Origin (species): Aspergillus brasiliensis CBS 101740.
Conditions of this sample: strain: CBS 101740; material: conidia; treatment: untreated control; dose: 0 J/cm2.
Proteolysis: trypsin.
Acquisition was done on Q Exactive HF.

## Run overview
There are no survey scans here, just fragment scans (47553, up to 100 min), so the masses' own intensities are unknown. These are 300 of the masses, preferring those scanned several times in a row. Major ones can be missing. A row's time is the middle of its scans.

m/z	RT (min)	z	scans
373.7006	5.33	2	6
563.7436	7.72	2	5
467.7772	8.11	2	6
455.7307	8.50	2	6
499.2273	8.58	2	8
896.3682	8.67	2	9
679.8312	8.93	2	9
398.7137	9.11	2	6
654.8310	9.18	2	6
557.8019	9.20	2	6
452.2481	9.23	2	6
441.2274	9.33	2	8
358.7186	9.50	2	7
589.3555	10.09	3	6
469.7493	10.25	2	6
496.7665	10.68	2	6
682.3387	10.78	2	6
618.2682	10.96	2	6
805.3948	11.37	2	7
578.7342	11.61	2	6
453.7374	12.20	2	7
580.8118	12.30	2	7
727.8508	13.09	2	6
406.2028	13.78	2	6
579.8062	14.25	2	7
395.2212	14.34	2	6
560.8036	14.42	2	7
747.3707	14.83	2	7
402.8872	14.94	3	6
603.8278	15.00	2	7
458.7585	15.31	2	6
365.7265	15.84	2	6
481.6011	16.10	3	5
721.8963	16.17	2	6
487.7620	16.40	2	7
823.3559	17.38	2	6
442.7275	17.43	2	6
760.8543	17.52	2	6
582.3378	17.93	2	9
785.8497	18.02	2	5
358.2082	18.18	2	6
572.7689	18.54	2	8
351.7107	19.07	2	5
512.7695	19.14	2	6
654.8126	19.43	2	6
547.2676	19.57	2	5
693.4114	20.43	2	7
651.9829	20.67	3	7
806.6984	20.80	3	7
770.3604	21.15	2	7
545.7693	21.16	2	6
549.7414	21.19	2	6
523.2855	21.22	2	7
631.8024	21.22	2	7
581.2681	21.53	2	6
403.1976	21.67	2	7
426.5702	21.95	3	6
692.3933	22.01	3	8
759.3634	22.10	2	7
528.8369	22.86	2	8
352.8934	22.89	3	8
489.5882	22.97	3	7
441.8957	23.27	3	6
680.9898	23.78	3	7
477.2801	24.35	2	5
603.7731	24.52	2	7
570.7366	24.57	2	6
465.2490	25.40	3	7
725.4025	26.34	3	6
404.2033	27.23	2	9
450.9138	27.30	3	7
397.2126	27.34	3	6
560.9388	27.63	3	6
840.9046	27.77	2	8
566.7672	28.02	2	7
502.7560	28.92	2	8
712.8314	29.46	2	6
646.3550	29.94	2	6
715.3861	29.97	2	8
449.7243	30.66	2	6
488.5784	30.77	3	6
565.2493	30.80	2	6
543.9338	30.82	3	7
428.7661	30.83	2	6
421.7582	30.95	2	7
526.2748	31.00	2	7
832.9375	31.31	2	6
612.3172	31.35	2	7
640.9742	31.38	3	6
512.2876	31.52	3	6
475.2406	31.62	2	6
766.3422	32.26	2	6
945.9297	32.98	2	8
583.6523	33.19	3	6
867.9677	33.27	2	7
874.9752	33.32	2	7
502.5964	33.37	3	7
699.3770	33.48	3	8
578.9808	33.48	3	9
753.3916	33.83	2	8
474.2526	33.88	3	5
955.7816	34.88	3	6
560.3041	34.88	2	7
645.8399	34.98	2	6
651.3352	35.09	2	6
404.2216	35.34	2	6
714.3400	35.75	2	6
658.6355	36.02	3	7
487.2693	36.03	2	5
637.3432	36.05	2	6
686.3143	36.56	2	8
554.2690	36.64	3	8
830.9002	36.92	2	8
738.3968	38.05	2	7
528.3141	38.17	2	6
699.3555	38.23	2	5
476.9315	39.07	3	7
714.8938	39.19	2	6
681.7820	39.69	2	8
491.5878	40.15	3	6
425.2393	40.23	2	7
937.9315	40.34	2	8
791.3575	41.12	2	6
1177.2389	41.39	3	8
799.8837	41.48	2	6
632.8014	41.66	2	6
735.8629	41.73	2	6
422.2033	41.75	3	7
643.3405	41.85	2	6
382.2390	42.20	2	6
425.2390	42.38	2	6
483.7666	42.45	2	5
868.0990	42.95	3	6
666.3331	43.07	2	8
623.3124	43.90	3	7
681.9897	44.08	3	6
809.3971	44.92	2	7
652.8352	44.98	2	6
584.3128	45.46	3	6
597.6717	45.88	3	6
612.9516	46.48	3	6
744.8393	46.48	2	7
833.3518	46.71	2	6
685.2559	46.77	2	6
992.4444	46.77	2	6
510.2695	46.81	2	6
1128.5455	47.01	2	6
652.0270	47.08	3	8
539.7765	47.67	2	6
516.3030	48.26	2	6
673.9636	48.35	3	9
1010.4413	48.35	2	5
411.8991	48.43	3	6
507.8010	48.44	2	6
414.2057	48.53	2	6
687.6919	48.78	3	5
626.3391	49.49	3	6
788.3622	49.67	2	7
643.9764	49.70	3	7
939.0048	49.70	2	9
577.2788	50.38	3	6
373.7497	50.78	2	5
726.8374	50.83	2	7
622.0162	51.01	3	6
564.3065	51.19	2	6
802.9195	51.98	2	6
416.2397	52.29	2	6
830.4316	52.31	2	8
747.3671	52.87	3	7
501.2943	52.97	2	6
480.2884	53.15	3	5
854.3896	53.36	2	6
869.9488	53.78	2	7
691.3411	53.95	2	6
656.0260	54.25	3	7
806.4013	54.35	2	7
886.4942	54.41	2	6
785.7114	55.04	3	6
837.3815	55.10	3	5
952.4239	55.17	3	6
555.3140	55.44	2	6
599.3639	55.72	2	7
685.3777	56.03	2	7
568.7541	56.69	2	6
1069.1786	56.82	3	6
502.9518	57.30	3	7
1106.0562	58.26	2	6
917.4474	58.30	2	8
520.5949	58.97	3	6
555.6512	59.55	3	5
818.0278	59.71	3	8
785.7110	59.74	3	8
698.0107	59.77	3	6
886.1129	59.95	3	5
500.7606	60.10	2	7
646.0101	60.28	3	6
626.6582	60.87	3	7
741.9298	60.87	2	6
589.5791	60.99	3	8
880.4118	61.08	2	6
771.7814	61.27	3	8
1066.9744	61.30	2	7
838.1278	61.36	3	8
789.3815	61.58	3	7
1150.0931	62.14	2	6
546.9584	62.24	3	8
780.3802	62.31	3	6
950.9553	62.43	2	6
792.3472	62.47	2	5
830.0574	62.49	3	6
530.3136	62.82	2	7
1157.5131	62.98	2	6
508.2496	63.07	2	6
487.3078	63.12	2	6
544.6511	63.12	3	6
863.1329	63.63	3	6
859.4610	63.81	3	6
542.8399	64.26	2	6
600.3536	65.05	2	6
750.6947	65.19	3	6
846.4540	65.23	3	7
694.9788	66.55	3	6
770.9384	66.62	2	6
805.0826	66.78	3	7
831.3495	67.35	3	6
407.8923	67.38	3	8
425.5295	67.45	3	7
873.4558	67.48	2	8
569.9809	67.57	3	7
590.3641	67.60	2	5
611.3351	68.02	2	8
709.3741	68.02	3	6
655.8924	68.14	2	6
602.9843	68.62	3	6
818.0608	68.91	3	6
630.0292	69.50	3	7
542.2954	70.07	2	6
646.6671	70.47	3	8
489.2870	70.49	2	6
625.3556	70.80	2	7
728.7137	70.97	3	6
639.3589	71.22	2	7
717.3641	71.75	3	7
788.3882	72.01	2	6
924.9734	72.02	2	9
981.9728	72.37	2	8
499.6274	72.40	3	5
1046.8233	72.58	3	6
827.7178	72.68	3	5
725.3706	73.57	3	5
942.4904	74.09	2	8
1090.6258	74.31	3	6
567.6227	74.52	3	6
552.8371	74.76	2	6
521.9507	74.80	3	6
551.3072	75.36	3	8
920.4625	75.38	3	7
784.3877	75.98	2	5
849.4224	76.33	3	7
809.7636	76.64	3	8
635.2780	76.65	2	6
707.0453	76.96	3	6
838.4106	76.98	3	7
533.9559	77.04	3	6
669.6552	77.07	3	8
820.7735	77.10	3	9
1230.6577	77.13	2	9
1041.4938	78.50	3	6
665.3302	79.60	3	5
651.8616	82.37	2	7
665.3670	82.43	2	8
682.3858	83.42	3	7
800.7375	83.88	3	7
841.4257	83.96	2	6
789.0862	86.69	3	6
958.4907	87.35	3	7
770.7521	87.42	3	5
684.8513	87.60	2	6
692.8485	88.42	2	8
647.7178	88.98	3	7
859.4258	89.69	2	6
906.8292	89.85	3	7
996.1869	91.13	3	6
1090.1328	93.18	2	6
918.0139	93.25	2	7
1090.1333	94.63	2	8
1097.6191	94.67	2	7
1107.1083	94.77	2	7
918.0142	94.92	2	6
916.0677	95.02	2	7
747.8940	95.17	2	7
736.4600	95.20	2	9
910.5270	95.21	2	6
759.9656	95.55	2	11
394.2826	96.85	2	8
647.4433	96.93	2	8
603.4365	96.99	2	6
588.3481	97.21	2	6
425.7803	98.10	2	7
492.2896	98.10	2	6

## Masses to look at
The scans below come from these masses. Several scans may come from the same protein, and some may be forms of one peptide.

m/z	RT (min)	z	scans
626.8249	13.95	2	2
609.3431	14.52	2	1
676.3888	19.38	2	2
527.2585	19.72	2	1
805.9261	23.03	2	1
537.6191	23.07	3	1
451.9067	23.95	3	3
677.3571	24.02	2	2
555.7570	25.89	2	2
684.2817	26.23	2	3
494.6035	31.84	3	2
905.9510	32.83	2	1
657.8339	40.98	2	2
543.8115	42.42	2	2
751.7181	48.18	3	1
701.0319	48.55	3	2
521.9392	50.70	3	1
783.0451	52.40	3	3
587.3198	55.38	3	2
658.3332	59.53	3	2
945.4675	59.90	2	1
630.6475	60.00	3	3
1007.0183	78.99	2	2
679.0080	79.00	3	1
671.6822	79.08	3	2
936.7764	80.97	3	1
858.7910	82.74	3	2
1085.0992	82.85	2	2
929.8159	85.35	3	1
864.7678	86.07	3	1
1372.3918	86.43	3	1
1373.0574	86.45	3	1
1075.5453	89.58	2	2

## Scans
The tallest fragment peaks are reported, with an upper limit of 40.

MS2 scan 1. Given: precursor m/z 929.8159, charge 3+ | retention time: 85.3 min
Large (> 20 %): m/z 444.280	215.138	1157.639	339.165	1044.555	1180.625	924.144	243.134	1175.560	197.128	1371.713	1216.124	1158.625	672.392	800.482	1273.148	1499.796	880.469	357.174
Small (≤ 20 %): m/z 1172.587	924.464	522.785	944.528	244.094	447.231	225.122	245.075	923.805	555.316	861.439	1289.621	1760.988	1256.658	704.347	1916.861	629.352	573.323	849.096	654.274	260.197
Peak labels:
y2	260.197
y4	444.280
y5	573.323
y6	672.392
y7	800.482
y9	1044.555
y9++	522.785
y10	1157.639
y12	1371.713
y13	1499.796
y15++	880.469
y16++	944.528
y20++	1180.625
y21++	1216.124
y22++	1273.148
b2	243.134
b3	357.174
b10	1175.560
b20++	1172.587
y5-H2O	555.316
b2-H2O	225.122
b3-H2O	339.165
b6-H2O	654.274
a2	215.138
parent-H2O+++	923.805
parent-NH3+++	924.144
internal-QD	244.094
internal-DE	245.075
Candidate: ELNADEVEKFIQDVLDEKVEPSIK, probability 99%
Source protein: Protein disulfide-isomerase (ASPBRDRAFT_191653, A0A1L9UUR7)

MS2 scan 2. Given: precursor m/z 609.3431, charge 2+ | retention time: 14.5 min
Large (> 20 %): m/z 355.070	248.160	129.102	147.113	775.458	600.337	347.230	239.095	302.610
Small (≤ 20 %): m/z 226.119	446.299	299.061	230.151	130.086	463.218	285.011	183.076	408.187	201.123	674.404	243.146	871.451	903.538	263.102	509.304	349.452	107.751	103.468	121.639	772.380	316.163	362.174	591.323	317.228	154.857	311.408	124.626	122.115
Peak labels:
y1	147.113
y2	248.160
y3	347.230
y4	446.299
y6	674.404
y7	775.458
y8	903.538
y9++	509.304
b7	772.380
b8	871.451
y1-H2O	129.102
y1-NH3	130.086
y2-H2O	230.151
b2-H2O	183.076
parent-H2O++	600.337
internal-VT	201.123
internal-NK	243.146
Candidate: EANKTIDVVTK, probability 99%
Source protein: Triosephosphate isomerase (ASPBRDRAFT_165916, A0A1L9UZR2)

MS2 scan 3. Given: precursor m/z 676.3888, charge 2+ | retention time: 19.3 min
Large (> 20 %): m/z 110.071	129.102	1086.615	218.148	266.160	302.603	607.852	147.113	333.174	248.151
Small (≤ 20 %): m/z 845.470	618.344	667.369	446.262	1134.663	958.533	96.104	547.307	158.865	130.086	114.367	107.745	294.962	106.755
Peak labels:
y1	147.113
y2	218.148
y3	333.174
y4	446.262
y5	547.307
y6	618.344
y8	845.470
y11	1086.615
y12++	607.852
b2	266.160
y1-H2O	129.102
y1-NH3	130.086
b2-H2O	248.151
immonium H	110.071
Candidate: HKGAINIATIDAK, probability 99%
Source protein: Protein disulfide-isomerase (ASPBRDRAFT_191653, A0A1L9UUR7)

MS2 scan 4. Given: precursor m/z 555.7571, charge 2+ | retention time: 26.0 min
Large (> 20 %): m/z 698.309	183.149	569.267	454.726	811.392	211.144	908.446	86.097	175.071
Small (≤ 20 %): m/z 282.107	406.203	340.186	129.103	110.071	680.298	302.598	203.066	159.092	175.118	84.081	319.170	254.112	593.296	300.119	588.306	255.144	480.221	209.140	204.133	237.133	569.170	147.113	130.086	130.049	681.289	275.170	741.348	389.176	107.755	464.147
Peak labels:
y1	175.118
y3	319.170
y4	406.203
y5	569.267
y6	698.309
y7	811.392
y8	908.446
y8++	454.726
b2	203.066
b3	300.119
y4-NH3	389.176
y6-H2O	680.298
y6-NH3	681.289
b3-H2O	282.107
a2	175.071
internal-PI-CO	183.149
internal-PI	211.144
internal-PIE	340.186
immonium L/I	86.097
Candidate: DSPIEYSGSR, probability 99%
Source protein: Protein disulfide-isomerase (ASPBRDRAFT_191653, A0A1L9UUR7)

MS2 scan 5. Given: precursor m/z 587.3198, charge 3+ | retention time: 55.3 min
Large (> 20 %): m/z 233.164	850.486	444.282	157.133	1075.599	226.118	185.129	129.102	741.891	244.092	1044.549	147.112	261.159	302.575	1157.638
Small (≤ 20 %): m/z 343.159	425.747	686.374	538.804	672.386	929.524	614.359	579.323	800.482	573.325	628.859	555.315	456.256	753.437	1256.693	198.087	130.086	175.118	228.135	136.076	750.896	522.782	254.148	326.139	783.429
Relative to scan 1, this peptide measures about 1027.49 Da lighter. Recurring here: that scan's y4, y5, y6, y7, y9, y9++ and y10.
Peak labels:
y1	147.112
y4	444.282
y5	573.325
y6	672.386
y7	800.482
y8	929.524
y9	1044.549
y9++	522.782
y10	1157.638
y10++	579.323
y11	1256.693
y11++	628.859
y12++	686.374
b2	261.159
b13++	750.896
y1-H2O	129.102
y1-NH3	130.086
y5-H2O	555.315
y8-H2O++	456.256
b13-H2O++	741.891
a2	233.164
internal-QD	244.092
internal-QDV	343.159
Candidate: FIQDVLDEKVEPSIK, probability 99%
Source protein: Protein disulfide-isomerase (ASPBRDRAFT_191653, A0A1L9UUR7)

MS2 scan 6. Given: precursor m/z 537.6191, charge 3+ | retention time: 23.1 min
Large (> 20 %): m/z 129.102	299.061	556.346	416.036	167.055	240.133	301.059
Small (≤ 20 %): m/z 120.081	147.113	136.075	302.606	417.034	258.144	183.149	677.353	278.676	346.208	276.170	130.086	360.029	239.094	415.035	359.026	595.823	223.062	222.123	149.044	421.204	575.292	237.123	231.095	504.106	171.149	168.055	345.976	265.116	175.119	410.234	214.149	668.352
Peak labels:
y1	147.113
y3	346.208
y5	556.346
y5++	278.676
y10++	595.823
y11++	677.353
b2	258.144
b3	421.204
y1-H2O	129.102
y1-NH3	130.086
y11-H2O++	668.352
b2-H2O	240.133
immonium F	120.081
immonium Y	136.075
Candidate: EKYTEEFKPIAQK, probability 90%
Source protein: Protein disulfide-isomerase (ASPBRDRAFT_191653, A0A1L9UUR7)

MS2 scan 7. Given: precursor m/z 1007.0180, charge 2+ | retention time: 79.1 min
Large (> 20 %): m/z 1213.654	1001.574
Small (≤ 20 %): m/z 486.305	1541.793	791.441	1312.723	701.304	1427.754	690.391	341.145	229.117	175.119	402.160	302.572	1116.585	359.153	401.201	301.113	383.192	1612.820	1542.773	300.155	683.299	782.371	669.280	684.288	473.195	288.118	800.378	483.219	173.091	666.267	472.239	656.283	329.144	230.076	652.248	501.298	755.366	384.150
Peak labels:
y1	175.119
y4	486.305
y6	690.391
y7	791.441
y9	1001.574
y9++	501.298
y11	1213.654
y12	1312.723
y13	1427.754
y14	1541.793
y15	1612.820
b2	229.117
b3	300.155
b4	401.201
b5	472.239
b7	701.304
b8	800.378
b4-H2O	383.192
b7-H2O	683.299
b7-NH3	684.288
b8-H2O	782.371
internal-AT	173.091
internal-ND	230.076
internal-DAT	288.118
internal-AND	301.113
internal-NDV	329.144
internal-DATA	359.153
internal-TAND	402.160
Candidate: IDATANDVPDPITGFPTLR, probability 99%
Source protein: Protein disulfide-isomerase (ASPBRDRAFT_191653, A0A1L9UUR7)

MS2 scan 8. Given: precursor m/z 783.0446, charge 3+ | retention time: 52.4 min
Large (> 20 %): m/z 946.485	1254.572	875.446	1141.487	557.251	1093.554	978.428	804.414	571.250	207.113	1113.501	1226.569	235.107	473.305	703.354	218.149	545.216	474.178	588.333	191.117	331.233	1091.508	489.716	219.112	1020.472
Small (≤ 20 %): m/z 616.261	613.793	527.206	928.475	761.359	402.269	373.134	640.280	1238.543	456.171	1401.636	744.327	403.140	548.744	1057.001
Peak labels:
y2	218.149
y3	331.233
y4	402.269
y5	473.305
y6	588.333
y7	703.354
y8	804.414
y9	875.446
y10	946.485
y11	1093.554
y19++	1057.001
b2	235.107
b8	978.428
b8++	489.716
b9	1141.487
b9++	571.250
b10	1254.572
b11	1401.636
y10-H2O	928.475
a2	207.113
a10	1226.569
internal-FA-CO	191.117
internal-FA	219.112
internal-DDAA	373.134
Candidate: YAETQRDNYLFAATDDAAIAK, probability 99%
Source protein: Protein disulfide-isomerase (ASPBRDRAFT_191653, A0A1L9UUR7)

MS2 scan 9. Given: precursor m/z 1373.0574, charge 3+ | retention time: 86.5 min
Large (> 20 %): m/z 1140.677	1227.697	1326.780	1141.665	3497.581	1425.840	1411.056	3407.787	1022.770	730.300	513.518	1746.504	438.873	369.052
Peak labels:
y10	1140.677
y11	1227.697
y12	1326.780
y13	1425.840
Candidate: M(ox)NGTADSITSIINNLNAAKLDESAEVVVSPPTLYLLPAR as its M+3 isotope, probability 45% or M(ox)N(deam)GTADSITSIINNLNAAKLDESAEVVVSPPTLYLLPAR as its M+2 isotope, probability 10%
Either deamidation, or the instrument picked a heavier isotope.
Source protein: Triosephosphate isomerase (ASPBRDRAFT_165916, A0A1L9UZR2), if the peptide is right

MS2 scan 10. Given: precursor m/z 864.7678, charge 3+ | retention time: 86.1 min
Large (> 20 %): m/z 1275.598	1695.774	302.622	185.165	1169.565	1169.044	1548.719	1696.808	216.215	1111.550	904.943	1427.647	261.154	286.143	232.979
Peak labels:
y2	261.154
y11	1275.598
y13	1548.719
y14	1695.774
y15++	904.943
y20++	1111.550
y21++	1169.044
Candidate: AAIDGGLSVIFC(cam)IGETLEEREANK, probability 90%
Source protein: Triosephosphate isomerase (ASPBRDRAFT_165916, A0A1L9UZR2)

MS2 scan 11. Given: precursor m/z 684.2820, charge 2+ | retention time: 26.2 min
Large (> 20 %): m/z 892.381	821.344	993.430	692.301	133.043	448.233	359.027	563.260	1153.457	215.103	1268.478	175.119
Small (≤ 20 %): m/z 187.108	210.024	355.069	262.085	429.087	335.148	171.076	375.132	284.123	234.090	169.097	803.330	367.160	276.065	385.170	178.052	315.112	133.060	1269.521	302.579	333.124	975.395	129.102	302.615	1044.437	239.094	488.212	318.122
Peak labels:
y1	175.119
y2	335.148
y3	448.233
y4	563.260
y5	692.301
y6	821.344
y7	892.381
y8	993.430
y9	1153.457
y10	1268.478
b2	215.103
b3	375.132
y2-NH3	318.122
y6-H2O	803.330
y8-H2O++	488.212
a2	187.108
internal-C(cam)T-CO	234.090
internal-C(cam)T	262.085
internal-DC(cam)	276.065
internal-C(cam)TA-H2O	315.112
internal-C(cam)TA	333.124
immonium C(cam)	133.043
Candidate: VDC(cam)TAEEDLC(cam)R, probability 99%
Source protein: Protein disulfide-isomerase (ASPBRDRAFT_191653, A0A1L9UUR7)

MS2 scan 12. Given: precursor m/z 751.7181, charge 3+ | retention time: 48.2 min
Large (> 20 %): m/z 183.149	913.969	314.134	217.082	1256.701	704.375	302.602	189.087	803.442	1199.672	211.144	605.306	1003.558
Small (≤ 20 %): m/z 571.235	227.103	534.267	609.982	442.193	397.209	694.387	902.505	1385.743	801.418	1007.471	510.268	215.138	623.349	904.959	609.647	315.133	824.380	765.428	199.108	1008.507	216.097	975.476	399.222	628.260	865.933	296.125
Peak labels:
y3	397.209
y3++	199.108
y4	534.267
y5	605.306
y6	704.375
y7	803.442
y8	902.505
y9	1003.558
y11	1199.672
y12	1256.701
y13	1385.743
y17++	913.969
b2	217.082
b3	314.134
y17-H2O++	904.959
b3-H2O	296.125
a2	189.087
internal-PI-CO	183.149
internal-PI	211.144
internal-SQ	216.097
internal-EP	227.103
internal-PESQ	442.193
internal-PESQE	571.235
internal-PESQEG	628.260
Candidate: SEPIPESQEGPVTVVVAHSYK, probability 99%
Source protein: Protein disulfide-isomerase (ASPBRDRAFT_191653, A0A1L9UUR7)
Likely also present: EIGSSM(ox)DKPSSINEAAITSFR, charge 3, m/z 752.69; its peaks: y4 510.268, y5 623.349, y6 694.387, y7 765.428, y9 1008.507

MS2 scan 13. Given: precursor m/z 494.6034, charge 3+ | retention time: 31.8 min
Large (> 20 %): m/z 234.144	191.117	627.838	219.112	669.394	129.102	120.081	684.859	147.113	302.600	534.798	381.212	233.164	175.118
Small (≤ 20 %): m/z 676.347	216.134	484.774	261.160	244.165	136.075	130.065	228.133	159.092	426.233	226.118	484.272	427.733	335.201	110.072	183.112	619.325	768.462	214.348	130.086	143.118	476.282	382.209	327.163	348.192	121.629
Peak labels:
y1	175.118
y7++	427.733
y8++	484.272
y9++	534.798
y10++	627.838
y11++	684.859
b2	228.133
y10-NH3++	619.325
y11-NH3++	676.347
immonium H	110.072
immonium W	159.092
Candidate: INWTIIGHSERR, probability 99%
Source protein: Triosephosphate isomerase (ASPBRDRAFT_165916, A0A1L9UZR2)

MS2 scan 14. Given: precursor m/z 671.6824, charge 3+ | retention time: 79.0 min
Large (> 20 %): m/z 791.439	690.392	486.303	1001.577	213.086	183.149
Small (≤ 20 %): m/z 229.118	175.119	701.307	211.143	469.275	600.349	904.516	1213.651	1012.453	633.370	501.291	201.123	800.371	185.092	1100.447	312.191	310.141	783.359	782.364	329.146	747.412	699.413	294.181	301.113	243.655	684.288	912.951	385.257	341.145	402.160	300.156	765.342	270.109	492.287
Same neutral mass as scan 7, at another charge and at about the same time. Shared peaks include scan 7's b8, y1, y4, y6, y7, y9, y9++ and y11.
Peak labels:
y1	175.119
y4	486.303
y4++	243.655
y5	633.370
y6	690.392
y7	791.439
y8	904.516
y9	1001.577
y9++	501.291
y11	1213.651
b2	229.118
b3	300.156
b7	701.307
b8	800.371
b10	1012.453
y4-NH3	469.275
y9-H2O++	492.287
b7-NH3	684.288
b8-H2O	782.364
b8-NH3	783.359
a2	201.123
internal-PI-CO	183.149
internal-PD-CO	185.092
internal-PI	211.143
internal-PD	213.086
internal-PIT-H2O	294.181
internal-AND	301.113
internal-PDP	310.141
internal-PIT	312.191
internal-NDV	329.146
internal-TAND	402.160
Candidate: IDATANDVPDPITGFPTLR, probability 99%
Source protein: Protein disulfide-isomerase (ASPBRDRAFT_191653, A0A1L9UUR7)

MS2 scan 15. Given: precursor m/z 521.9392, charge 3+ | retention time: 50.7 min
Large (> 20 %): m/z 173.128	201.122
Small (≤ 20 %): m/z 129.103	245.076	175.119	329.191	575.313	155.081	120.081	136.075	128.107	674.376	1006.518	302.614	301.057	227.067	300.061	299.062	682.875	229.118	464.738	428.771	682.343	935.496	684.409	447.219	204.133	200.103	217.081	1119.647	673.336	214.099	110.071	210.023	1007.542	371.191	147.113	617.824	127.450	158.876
Peak labels:
y1	147.113
y2	204.133
y4	447.219
y5	575.313
y6	674.376
y8	935.496
y9	1006.518
y11++	617.824
y12++	682.343
b2	201.122
y1-H2O	129.103
y12-H2O++	673.336
a2	173.128
internal-ED-CO	217.081
internal-ED-H2O	227.067
internal-VE	229.118
internal-ED	245.076
immonium F	120.081
Candidate: TVEDLANFVKENGK, probability 99%
Source protein: Protein disulfide-isomerase (ASPBRDRAFT_191653, A0A1L9UUR7)

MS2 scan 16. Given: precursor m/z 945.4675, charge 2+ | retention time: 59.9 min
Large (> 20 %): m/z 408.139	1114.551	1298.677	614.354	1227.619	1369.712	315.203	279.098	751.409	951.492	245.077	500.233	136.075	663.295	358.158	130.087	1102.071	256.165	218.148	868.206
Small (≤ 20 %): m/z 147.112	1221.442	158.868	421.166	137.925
Peak labels:
y1	147.112
y2	218.148
y6	614.354
y7	751.409
y9	951.492
y10	1114.551
y11	1227.619
y12	1298.677
y13	1369.712
b2	279.098
b3	408.139
b6	663.295
y1-NH3	130.087
internal-DE	245.077
internal-LAA	256.165
internal-DEL	358.158
immonium Y	136.075
Candidate: YDELAALYAEHPDLAAK, probability 99%
Source protein: Protein disulfide-isomerase (ASPBRDRAFT_191653, A0A1L9UUR7)

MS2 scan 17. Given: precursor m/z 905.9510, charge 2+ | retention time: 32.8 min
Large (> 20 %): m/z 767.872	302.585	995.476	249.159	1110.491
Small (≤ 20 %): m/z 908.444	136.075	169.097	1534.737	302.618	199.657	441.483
Peak labels:
y8	908.444
y9	995.476
y10	1110.491
y15	1534.737
y15++	767.872
a2	249.159
internal-PA	169.097
immonium Y	136.075
Candidate: LYPAGAKDSPIEYSGSR, probability 90%
Source protein: Protein disulfide-isomerase (ASPBRDRAFT_191653, A0A1L9UUR7)

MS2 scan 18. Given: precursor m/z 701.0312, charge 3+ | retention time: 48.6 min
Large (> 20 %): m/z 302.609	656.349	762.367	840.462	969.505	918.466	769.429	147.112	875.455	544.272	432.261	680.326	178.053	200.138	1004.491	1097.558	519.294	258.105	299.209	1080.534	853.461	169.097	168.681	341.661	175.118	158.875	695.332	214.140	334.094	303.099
Peak labels:
y1	147.112
y3	432.261
y4	519.294
y5	656.349
y6	769.429
y7	840.462
y8	969.505
y9	1097.558
b2	200.138
b3	299.209
b7	762.367
b8	875.455
b9	1004.491
y9-NH3	1080.534
internal-EQ	258.105
Candidate: KAVYDGQIEQEAIHSWVK, probability 99%
Source protein: Protein disulfide-isomerase (ASPBRDRAFT_191653, A0A1L9UUR7)

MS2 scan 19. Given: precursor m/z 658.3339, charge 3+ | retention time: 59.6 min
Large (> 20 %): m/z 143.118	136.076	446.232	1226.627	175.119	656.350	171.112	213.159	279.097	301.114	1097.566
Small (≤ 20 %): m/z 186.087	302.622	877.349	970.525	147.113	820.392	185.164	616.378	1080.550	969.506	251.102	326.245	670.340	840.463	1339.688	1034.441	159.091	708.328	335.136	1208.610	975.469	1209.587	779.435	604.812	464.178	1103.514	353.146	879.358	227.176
Against scan 18, the neutral mass is about 128.09 Da lighter. Recurring here: scan 18's y1, y5, y7, y8 and y9. Shifted by that mass: scan 18's b3 to 171.112 (b2 here).
Peak labels:
y1	147.113
y5	656.350
y7	840.463
y8	969.506
y9	1097.566
y10	1226.627
y11	1339.688
y11++	670.340
y14++	820.392
b2	171.112
y9-NH3	1080.550
y10-H2O	1208.610
y10-NH3	1209.587
y10-H2O++	604.812
a2	143.118
internal-GQ	186.087
internal-YD-CO	251.102
internal-YD	279.097
internal-DGQ	301.114
internal-YDGQ	464.178
immonium Y	136.076
immonium W	159.091
Candidate: AVYDGQIEQEAIHSWVK, probability 90%
Source protein: Protein disulfide-isomerase (ASPBRDRAFT_191653, A0A1L9UUR7)

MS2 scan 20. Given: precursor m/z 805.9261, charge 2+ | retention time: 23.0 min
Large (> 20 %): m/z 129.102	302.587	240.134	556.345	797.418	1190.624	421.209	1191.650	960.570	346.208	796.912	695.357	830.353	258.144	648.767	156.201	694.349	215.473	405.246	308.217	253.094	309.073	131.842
The same neutral mass as scan 6, in a different charge state and at about the same time. The peaks in common include that scan's b2, b3, y3 and y5.
Peak labels:
y3	346.208
y5	556.345
y10	1190.624
b2	258.144
b3	421.209
y1-H2O	129.102
b2-H2O	240.134
parent-H2O++	796.912
parent-NH3++	797.418
Candidate: EKYTEEFKPIAQK, probability 90%
Source protein: Protein disulfide-isomerase (ASPBRDRAFT_191653, A0A1L9UUR7)

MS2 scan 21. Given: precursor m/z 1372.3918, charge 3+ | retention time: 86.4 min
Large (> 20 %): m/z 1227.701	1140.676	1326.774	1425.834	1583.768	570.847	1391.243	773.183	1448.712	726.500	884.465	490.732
Peak labels:
y10	1140.676
y10++	570.847
y11	1227.701
y12	1326.774
y13	1425.834
Candidate: M(ox)NGTADSITSIINNLNAAKLDESAEVVVSPPTLYLLPAR as its M+1 isotope, probability 40% or M(ox)N(deam)GTADSITSIINNLNAAKLDESAEVVVSPPTLYLLPAR, probability 10%
Either deamidation, or the instrument picked a heavier isotope.
Source protein: Triosephosphate isomerase (ASPBRDRAFT_165916, A0A1L9UZR2), if the peptide is right

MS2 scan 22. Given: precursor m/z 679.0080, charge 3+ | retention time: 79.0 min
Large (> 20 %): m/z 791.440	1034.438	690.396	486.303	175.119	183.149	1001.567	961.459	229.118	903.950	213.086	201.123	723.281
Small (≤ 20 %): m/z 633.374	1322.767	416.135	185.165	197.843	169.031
Compared with scan 14, this peptide measures about 21.98 Da heavier. The peaks in common include scan 14's b2, y1, y4, y5, y6, y7 and y9. Moved by the same mass: that scan's b7 to 723.281, b10 to 1034.438.
Peak labels:
y1	175.119
y4	486.303
y5	633.374
y6	690.396
y7	791.440
y9	1001.567
y17++	903.950
y18++	961.459
b2	229.118
b7	723.281
b10	1034.438
a2	201.123
internal-PD	213.086
Candidate: IDATANDVPDPITGFPTLR plus a sodium ion in place of a proton (+21.982 Da), site not determined, probability 90%
Source protein: Protein disulfide-isomerase (ASPBRDRAFT_191653, A0A1L9UUR7)

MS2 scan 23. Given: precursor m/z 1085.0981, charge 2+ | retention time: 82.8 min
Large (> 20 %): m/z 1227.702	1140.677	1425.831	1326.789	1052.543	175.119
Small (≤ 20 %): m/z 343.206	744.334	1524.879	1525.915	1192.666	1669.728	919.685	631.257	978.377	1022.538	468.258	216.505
Peak labels:
y1	175.119
y3	343.206
y10	1140.677
y11	1227.702
y12	1326.789
y13	1425.831
y14	1524.879
b7	744.334
Candidate: LDESAEVVVSPPTLYLLPAR, probability 90%
Source protein: Triosephosphate isomerase (ASPBRDRAFT_165916, A0A1L9UZR2)

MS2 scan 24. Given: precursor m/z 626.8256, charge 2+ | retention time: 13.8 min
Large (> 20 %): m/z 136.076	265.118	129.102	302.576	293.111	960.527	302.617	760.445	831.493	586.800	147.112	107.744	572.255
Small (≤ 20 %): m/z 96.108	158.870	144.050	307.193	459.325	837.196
Peak labels:
y1	147.112
y4	459.325
y7	760.445
y8	831.493
y9	960.527
b2	293.111
y1-H2O	129.102
a2	265.118
immonium Y	136.076
Candidate: YEEAATELKAK, probability 99%
Source protein: Protein disulfide-isomerase (ASPBRDRAFT_191653, A0A1L9UUR7)

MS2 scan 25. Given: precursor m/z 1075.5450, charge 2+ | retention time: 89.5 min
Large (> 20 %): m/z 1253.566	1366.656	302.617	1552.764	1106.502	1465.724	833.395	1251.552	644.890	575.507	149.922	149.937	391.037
Against scan 10, this peptide measures about 442.21 Da lighter. Moved by the same mass: that scan's y11 to 833.395 (y7 here), y13 to 1106.502 (y9 here), y14 to 1253.566 (y10 here).
Peak labels:
y7	833.395
y9	1106.502
y10	1253.566
y11	1366.656
y12	1465.724
y13	1552.764
Candidate: AAIDGGLSVIFC(cam)IGETLEER, probability 90%
Source protein: Triosephosphate isomerase (ASPBRDRAFT_165916, A0A1L9UZR2)

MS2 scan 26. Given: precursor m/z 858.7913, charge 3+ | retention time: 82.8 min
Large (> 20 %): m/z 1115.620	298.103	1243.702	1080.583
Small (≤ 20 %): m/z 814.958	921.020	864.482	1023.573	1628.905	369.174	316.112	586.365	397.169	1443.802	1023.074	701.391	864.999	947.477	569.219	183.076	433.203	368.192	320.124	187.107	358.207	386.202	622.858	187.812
Peak labels:
y5	586.365
y6	701.391
y10	1115.620
y11	1243.702
y13	1443.802
y16	1628.905
y16++	814.958
y17++	864.482
y18++	921.020
y20++	1023.074
y21++	1080.583
b3	316.112
b2-H2O	183.076
b3-H2O	298.103
b4-H2O	397.169
b6-H2O	569.219
internal-DGF	320.124
internal-DGFL	433.203
y20++ isotope	1023.573
Candidate: EADVDGFLVGGASLKPAFVDIINAR, probability 90%
Source protein: Triosephosphate isomerase (ASPBRDRAFT_165916, A0A1L9UZR2)

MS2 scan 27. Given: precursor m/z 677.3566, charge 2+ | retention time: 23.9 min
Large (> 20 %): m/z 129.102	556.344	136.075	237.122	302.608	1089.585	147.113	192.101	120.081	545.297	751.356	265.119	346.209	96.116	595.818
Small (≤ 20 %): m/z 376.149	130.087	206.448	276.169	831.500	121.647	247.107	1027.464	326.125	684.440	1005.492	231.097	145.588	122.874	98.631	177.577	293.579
Compared with scan 6, the neutral mass is about 257.14 Da lighter. The peaks in common include scan 6's y1, y3, y5 and y10++.
Peak labels:
y1	147.113
y3	346.209
y5	556.344
y6	684.440
y7	831.500
y9	1089.585
y9++	545.297
y10++	595.818
b2	265.119
y1-H2O	129.102
y1-NH3	130.087
b2-H2O	247.107
b3-H2O	376.149
a2	237.122
internal-TE	231.097
internal-FK	276.169
immonium F	120.081
immonium Y	136.075
Candidate: YTEEFKPIAQK, probability 99%
Source protein: Protein disulfide-isomerase (ASPBRDRAFT_191653, A0A1L9UUR7)

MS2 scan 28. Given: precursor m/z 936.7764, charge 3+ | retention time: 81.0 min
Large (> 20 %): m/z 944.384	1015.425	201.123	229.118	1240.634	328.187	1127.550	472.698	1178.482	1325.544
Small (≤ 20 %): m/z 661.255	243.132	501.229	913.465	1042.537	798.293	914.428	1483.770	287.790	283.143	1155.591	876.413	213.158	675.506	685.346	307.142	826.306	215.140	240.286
Peak labels:
y2	307.142
y4	501.229
y5	661.255
y7	944.384
y7++	472.698
y8	1015.425
y9	1178.482
y10	1325.544
b2	229.118
b3	328.187
b8	913.465
b10	1127.550
b11	1240.634
a2	201.123
internal-LV	213.158
internal-LE-CO	215.140
internal-LE	243.132
Candidate: DLVIDNDKDVLLEFYAPWC(cam)GHC(cam)K as its M+1 isotope, probability 99%
Source protein: Protein disulfide-isomerase (ASPBRDRAFT_191653, A0A1L9UUR7)

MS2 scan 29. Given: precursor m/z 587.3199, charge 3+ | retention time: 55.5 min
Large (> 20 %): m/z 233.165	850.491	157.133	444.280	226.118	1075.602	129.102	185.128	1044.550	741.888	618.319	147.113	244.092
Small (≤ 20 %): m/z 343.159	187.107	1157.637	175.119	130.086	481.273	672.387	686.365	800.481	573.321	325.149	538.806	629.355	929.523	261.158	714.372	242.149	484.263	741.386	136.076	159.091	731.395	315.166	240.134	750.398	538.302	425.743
Same precursor as scan 5 and at about the same time. Recurring here: that scan's y4, y5, y6, y7, y8, y9, y10 and y12++.
Peak labels:
y1	147.113
y4	444.280
y5	573.321
y6	672.387
y7	800.481
y8	929.523
y9	1044.550
y10	1157.637
y12++	686.365
y13++	750.398
b2	261.158
y1-H2O	129.102
y1-NH3	130.086
y13-H2O++	741.386
y13-NH3++	741.888
a2	233.165
internal-IQ	242.149
internal-QD	244.092
internal-QDV	343.159
Candidate: FIQDVLDEKVEPSIK, probability 99%
Source protein: Protein disulfide-isomerase (ASPBRDRAFT_191653, A0A1L9UUR7)

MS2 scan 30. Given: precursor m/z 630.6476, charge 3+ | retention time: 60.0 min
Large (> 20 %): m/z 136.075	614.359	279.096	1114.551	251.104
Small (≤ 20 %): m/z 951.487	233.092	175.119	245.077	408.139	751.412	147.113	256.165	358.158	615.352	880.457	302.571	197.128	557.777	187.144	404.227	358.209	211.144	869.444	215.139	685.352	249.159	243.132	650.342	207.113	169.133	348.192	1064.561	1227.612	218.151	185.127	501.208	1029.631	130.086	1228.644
Same neutral mass as scan 16, in a different charge state and at about the same time. Shared peaks include scan 16's b3, y1, y2, y6, y7, y9, y10 and y11.
Peak labels:
y1	147.113
y2	218.151
y6	614.359
y7	751.412
y8	880.457
y9	951.487
y10	1114.551
y10++	557.777
y11	1227.612
y13++	685.352
b2	279.096
b3	408.139
y1-NH3	130.086
a2	251.104
internal-LA	185.127
internal-EL-CO	215.139
internal-EL	243.132
internal-DE	245.077
internal-LAA	256.165
internal-ALY	348.192
internal-DEL	358.158
internal-YAEH	501.208
immonium Y	136.075
Candidate: YDELAALYAEHPDLAAK, probability 99%
Source protein: Protein disulfide-isomerase (ASPBRDRAFT_191653, A0A1L9UUR7)

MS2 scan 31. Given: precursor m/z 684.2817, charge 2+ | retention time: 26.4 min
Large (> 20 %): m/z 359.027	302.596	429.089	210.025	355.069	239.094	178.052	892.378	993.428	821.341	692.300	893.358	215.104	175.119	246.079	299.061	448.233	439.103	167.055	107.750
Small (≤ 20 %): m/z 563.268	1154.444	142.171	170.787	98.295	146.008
Same precursor as scan 11 and at about the same time. The peaks in common include scan 11's b2, y1, y3, y4, y5, y6, y7 and y8.
Peak labels:
y1	175.119
y3	448.233
y4	563.268
y5	692.300
y6	821.341
y7	892.378
y8	993.428
b2	215.104
Candidate: VDC(cam)TAEEDLC(cam)R, probability 99%
Source protein: Protein disulfide-isomerase (ASPBRDRAFT_191653, A0A1L9UUR7)

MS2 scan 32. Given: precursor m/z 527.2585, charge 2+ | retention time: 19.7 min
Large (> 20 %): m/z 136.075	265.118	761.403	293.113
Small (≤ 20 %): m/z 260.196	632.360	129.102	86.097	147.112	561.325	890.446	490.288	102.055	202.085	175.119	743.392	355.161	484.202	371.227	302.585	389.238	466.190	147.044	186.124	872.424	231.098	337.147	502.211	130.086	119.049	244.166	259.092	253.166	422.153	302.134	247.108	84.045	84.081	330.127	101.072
Relative to scan 24, the neutral mass is about 199.13 Da lighter. Recurring here: that scan's b2 and y1. Moved by the same mass: scan 24's y4 to 260.196 (y2 here), y8 to 632.360 (y6 here), y9 to 761.403 (y7 here).
Peak labels:
y1	147.112
y2	260.196
y3	389.238
y4	490.288
y5	561.325
y6	632.360
y7	761.403
y8	890.446
b2	293.113
b3	422.153
y1-H2O	129.102
y1-NH3	130.086
y3-H2O	371.227
y7-H2O	743.392
a2	265.118
internal-TE	231.098
internal-EE	259.092
internal-ATE	302.134
internal-EEA	330.127
immonium E-H2O	84.045
immonium K-NH3	84.081
immonium L/I	86.097
immonium E	102.055
immonium Y	136.075
Candidate: YEEAATELK, probability 99%
Source protein: Protein disulfide-isomerase (ASPBRDRAFT_191653, A0A1L9UUR7)

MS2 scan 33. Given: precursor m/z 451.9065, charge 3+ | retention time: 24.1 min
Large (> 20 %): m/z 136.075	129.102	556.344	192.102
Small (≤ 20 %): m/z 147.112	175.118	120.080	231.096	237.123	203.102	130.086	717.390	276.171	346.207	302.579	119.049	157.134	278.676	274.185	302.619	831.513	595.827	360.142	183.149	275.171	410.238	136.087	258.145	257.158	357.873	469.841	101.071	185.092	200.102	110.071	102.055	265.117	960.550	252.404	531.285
Same neutral mass as scan 27, at another charge and at about the same time. Shared peaks include scan 27's b2, y1, y3, y5, y7 and y10++.
Peak labels:
y1	147.112
y2	275.171
y3	346.207
y5	556.344
y5++	278.676
y7	831.513
y8	960.550
y10++	595.827
b2	265.117
y1-H2O	129.102
y1-NH3	130.086
y2-H2O	257.158
y2-NH3	258.145
a2	237.123
internal-AQ	200.102
internal-TE-CO	203.102
internal-TE	231.096
internal-FK	276.171
internal-TEE	360.142
internal-PIAQ	410.238
immonium Q	101.071
immonium E	102.055
immonium F	120.080
immonium Y	136.075
Candidate: YTEEFKPIAQK, probability 99%
Source protein: Protein disulfide-isomerase (ASPBRDRAFT_191653, A0A1L9UUR7)

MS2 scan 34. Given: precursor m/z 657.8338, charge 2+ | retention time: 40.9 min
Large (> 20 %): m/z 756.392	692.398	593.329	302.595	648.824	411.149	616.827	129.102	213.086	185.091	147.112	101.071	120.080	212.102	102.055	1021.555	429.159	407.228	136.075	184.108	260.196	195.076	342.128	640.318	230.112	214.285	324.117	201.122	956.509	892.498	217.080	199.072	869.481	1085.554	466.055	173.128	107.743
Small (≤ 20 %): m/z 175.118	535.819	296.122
Peak labels:
y1	147.112
y2	260.196
y3	407.228
y6	756.392
y7	869.481
y8	956.509
y9	1085.554
b2	230.112
y1-H2O	129.102
y5-CH4SO	593.329
y6-CH4SO	692.398
y9-CH4SO	1021.555
b2-H2O	212.102
b2-NH3	213.086
b3-NH3	342.128
b4-NH3	429.159
b6-H2O	640.318
a1	101.071
parent-H2O++	648.824
internal-SI-CO	173.128
internal-ES-H2O	199.072
internal-SI	201.122
internal-ES	217.080
immonium E	102.055
immonium Y	136.075
Candidate: QTESIVSYM(ox)IK, probability 99%
Source protein: Protein disulfide-isomerase (ASPBRDRAFT_191653, A0A1L9UUR7)

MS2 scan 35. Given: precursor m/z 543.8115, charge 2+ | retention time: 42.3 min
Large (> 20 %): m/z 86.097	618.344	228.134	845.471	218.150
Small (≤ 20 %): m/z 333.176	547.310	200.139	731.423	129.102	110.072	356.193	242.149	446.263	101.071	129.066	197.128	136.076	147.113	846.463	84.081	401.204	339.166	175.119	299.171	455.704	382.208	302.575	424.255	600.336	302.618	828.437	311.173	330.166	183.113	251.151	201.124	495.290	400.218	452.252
Relative to scan 3, this peptide measures about 265.15 Da lighter. Shared peaks include that scan's y1, y2, y3, y4, y5, y6 and y8.
Peak labels:
y1	147.113
y2	218.150
y3	333.176
y4	446.263
y5	547.310
y6	618.344
y7	731.423
y8	845.471
b2	129.066
b3	242.149
b4	356.193
y1-H2O	129.102
y2-H2O	200.139
y2-NH3	201.124
y6-H2O	600.336
y8-NH3	828.437
b4-NH3	339.166
b5-NH3	452.252
a2	101.071
internal-IN	228.134
internal-AIN	299.171
internal-TID	330.166
internal-NIAT	400.218
internal-ATID	401.204
immonium K-NH3	84.081
immonium L/I	86.097
Candidate: GAINIATIDAK, probability 99%
Source protein: Protein disulfide-isomerase (ASPBRDRAFT_191653, A0A1L9UUR7)

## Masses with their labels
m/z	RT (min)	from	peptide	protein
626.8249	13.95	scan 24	YEEAATELKAK	Protein disulfide-isomerase (A0A1L9UUR7)
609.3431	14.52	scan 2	EANKTIDVVTK	Triosephosphate isomerase (A0A1L9UZR2)
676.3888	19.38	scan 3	HKGAINIATIDAK	Protein disulfide-isomerase (A0A1L9UUR7)
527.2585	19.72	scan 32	YEEAATELK	Protein disulfide-isomerase (A0A1L9UUR7)
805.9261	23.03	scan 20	EKYTEEFKPIAQK	Protein disulfide-isomerase (A0A1L9UUR7)
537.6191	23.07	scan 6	EKYTEEFKPIAQK	Protein disulfide-isomerase (A0A1L9UUR7)
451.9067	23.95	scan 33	YTEEFKPIAQK	Protein disulfide-isomerase (A0A1L9UUR7)
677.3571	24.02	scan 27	YTEEFKPIAQK	Protein disulfide-isomerase (A0A1L9UUR7)
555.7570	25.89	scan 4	DSPIEYSGSR	Protein disulfide-isomerase (A0A1L9UUR7)
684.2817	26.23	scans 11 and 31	VDC(cam)TAEEDLC(cam)R	Protein disulfide-isomerase (A0A1L9UUR7)
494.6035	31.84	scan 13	INWTIIGHSERR	Triosephosphate isomerase (A0A1L9UZR2)
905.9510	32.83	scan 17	LYPAGAKDSPIEYSGSR	Protein disulfide-isomerase (A0A1L9UUR7)
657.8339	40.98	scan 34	QTESIVSYM(ox)IK	Protein disulfide-isomerase (A0A1L9UUR7)
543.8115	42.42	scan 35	GAINIATIDAK	Protein disulfide-isomerase (A0A1L9UUR7)
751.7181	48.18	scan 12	SEPIPESQEGPVTVVVAHSYK	Protein disulfide-isomerase (A0A1L9UUR7)
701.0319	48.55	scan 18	KAVYDGQIEQEAIHSWVK	Protein disulfide-isomerase (A0A1L9UUR7)
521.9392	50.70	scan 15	TVEDLANFVKENGK	Protein disulfide-isomerase (A0A1L9UUR7)
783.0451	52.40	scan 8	YAETQRDNYLFAATDDAAIAK	Protein disulfide-isomerase (A0A1L9UUR7)
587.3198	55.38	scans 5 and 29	FIQDVLDEKVEPSIK	Protein disulfide-isomerase (A0A1L9UUR7)
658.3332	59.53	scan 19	AVYDGQIEQEAIHSWVK	Protein disulfide-isomerase (A0A1L9UUR7)
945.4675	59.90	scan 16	YDELAALYAEHPDLAAK	Protein disulfide-isomerase (A0A1L9UUR7)
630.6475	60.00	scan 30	YDELAALYAEHPDLAAK	Protein disulfide-isomerase (A0A1L9UUR7)
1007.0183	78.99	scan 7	IDATANDVPDPITGFPTLR	Protein disulfide-isomerase (A0A1L9UUR7)
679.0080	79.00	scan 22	IDATANDVPDPITGFPTLR with a sodium ion in place of a proton (+21.982 Da); the site is not settled	Protein disulfide-isomerase (A0A1L9UUR7)
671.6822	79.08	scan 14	IDATANDVPDPITGFPTLR	Protein disulfide-isomerase (A0A1L9UUR7)
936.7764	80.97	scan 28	DLVIDNDKDVLLEFYAPWC(cam)GHC(cam)K as its M+1 isotope	Protein disulfide-isomerase (A0A1L9UUR7)
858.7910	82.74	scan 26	EADVDGFLVGGASLKPAFVDIINAR	Triosephosphate isomerase (A0A1L9UZR2)
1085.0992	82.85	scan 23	LDESAEVVVSPPTLYLLPAR	Triosephosphate isomerase (A0A1L9UZR2)
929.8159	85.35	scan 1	ELNADEVEKFIQDVLDEKVEPSIK	Protein disulfide-isomerase (A0A1L9UUR7)
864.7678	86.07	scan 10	AAIDGGLSVIFC(cam)IGETLEEREANK	Triosephosphate isomerase (A0A1L9UZR2)
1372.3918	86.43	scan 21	M(ox)NGTADSITSIINNLNAAKLDESAEVVVSPPTLYLLPAR as its M+1 isotope (only a guess)	Triosephosphate isomerase (A0A1L9UZR2), if the peptide is right
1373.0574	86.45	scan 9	M(ox)NGTADSITSIINNLNAAKLDESAEVVVSPPTLYLLPAR as its M+3 isotope (only a guess)	Triosephosphate isomerase (A0A1L9UZR2), if the peptide is right
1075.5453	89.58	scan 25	AAIDGGLSVIFC(cam)IGETLEER	Triosephosphate isomerase (A0A1L9UZR2)

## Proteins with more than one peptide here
- Scans 1, 3, 4, 5, 6, 7, 8, 11, 12, 14, 15, 16, 17, 18, 19, 20, 22, 24, 27, 28, 29, 30, 31, 32, 33, 34 and 35: 20 peptides of Protein disulfide-isomerase (ASPBRDRAFT_191653, A0A1L9UUR7). These scans cover residues 64-74, 81-91, 118-128, 171-191, 210-227, 264-289, 326-393, 399-415 and 421-470 of its 515 residues.
- Scans 2, 10, 13, 23, 25 and 26: 6 peptides of Triosephosphate isomerase (ASPBRDRAFT_165916, A0A1L9UZR2). These scans cover residues 32-51, 87-98, 114-144 and 224-248 of its 249 residues. Scans 9 and 21 may belong here too.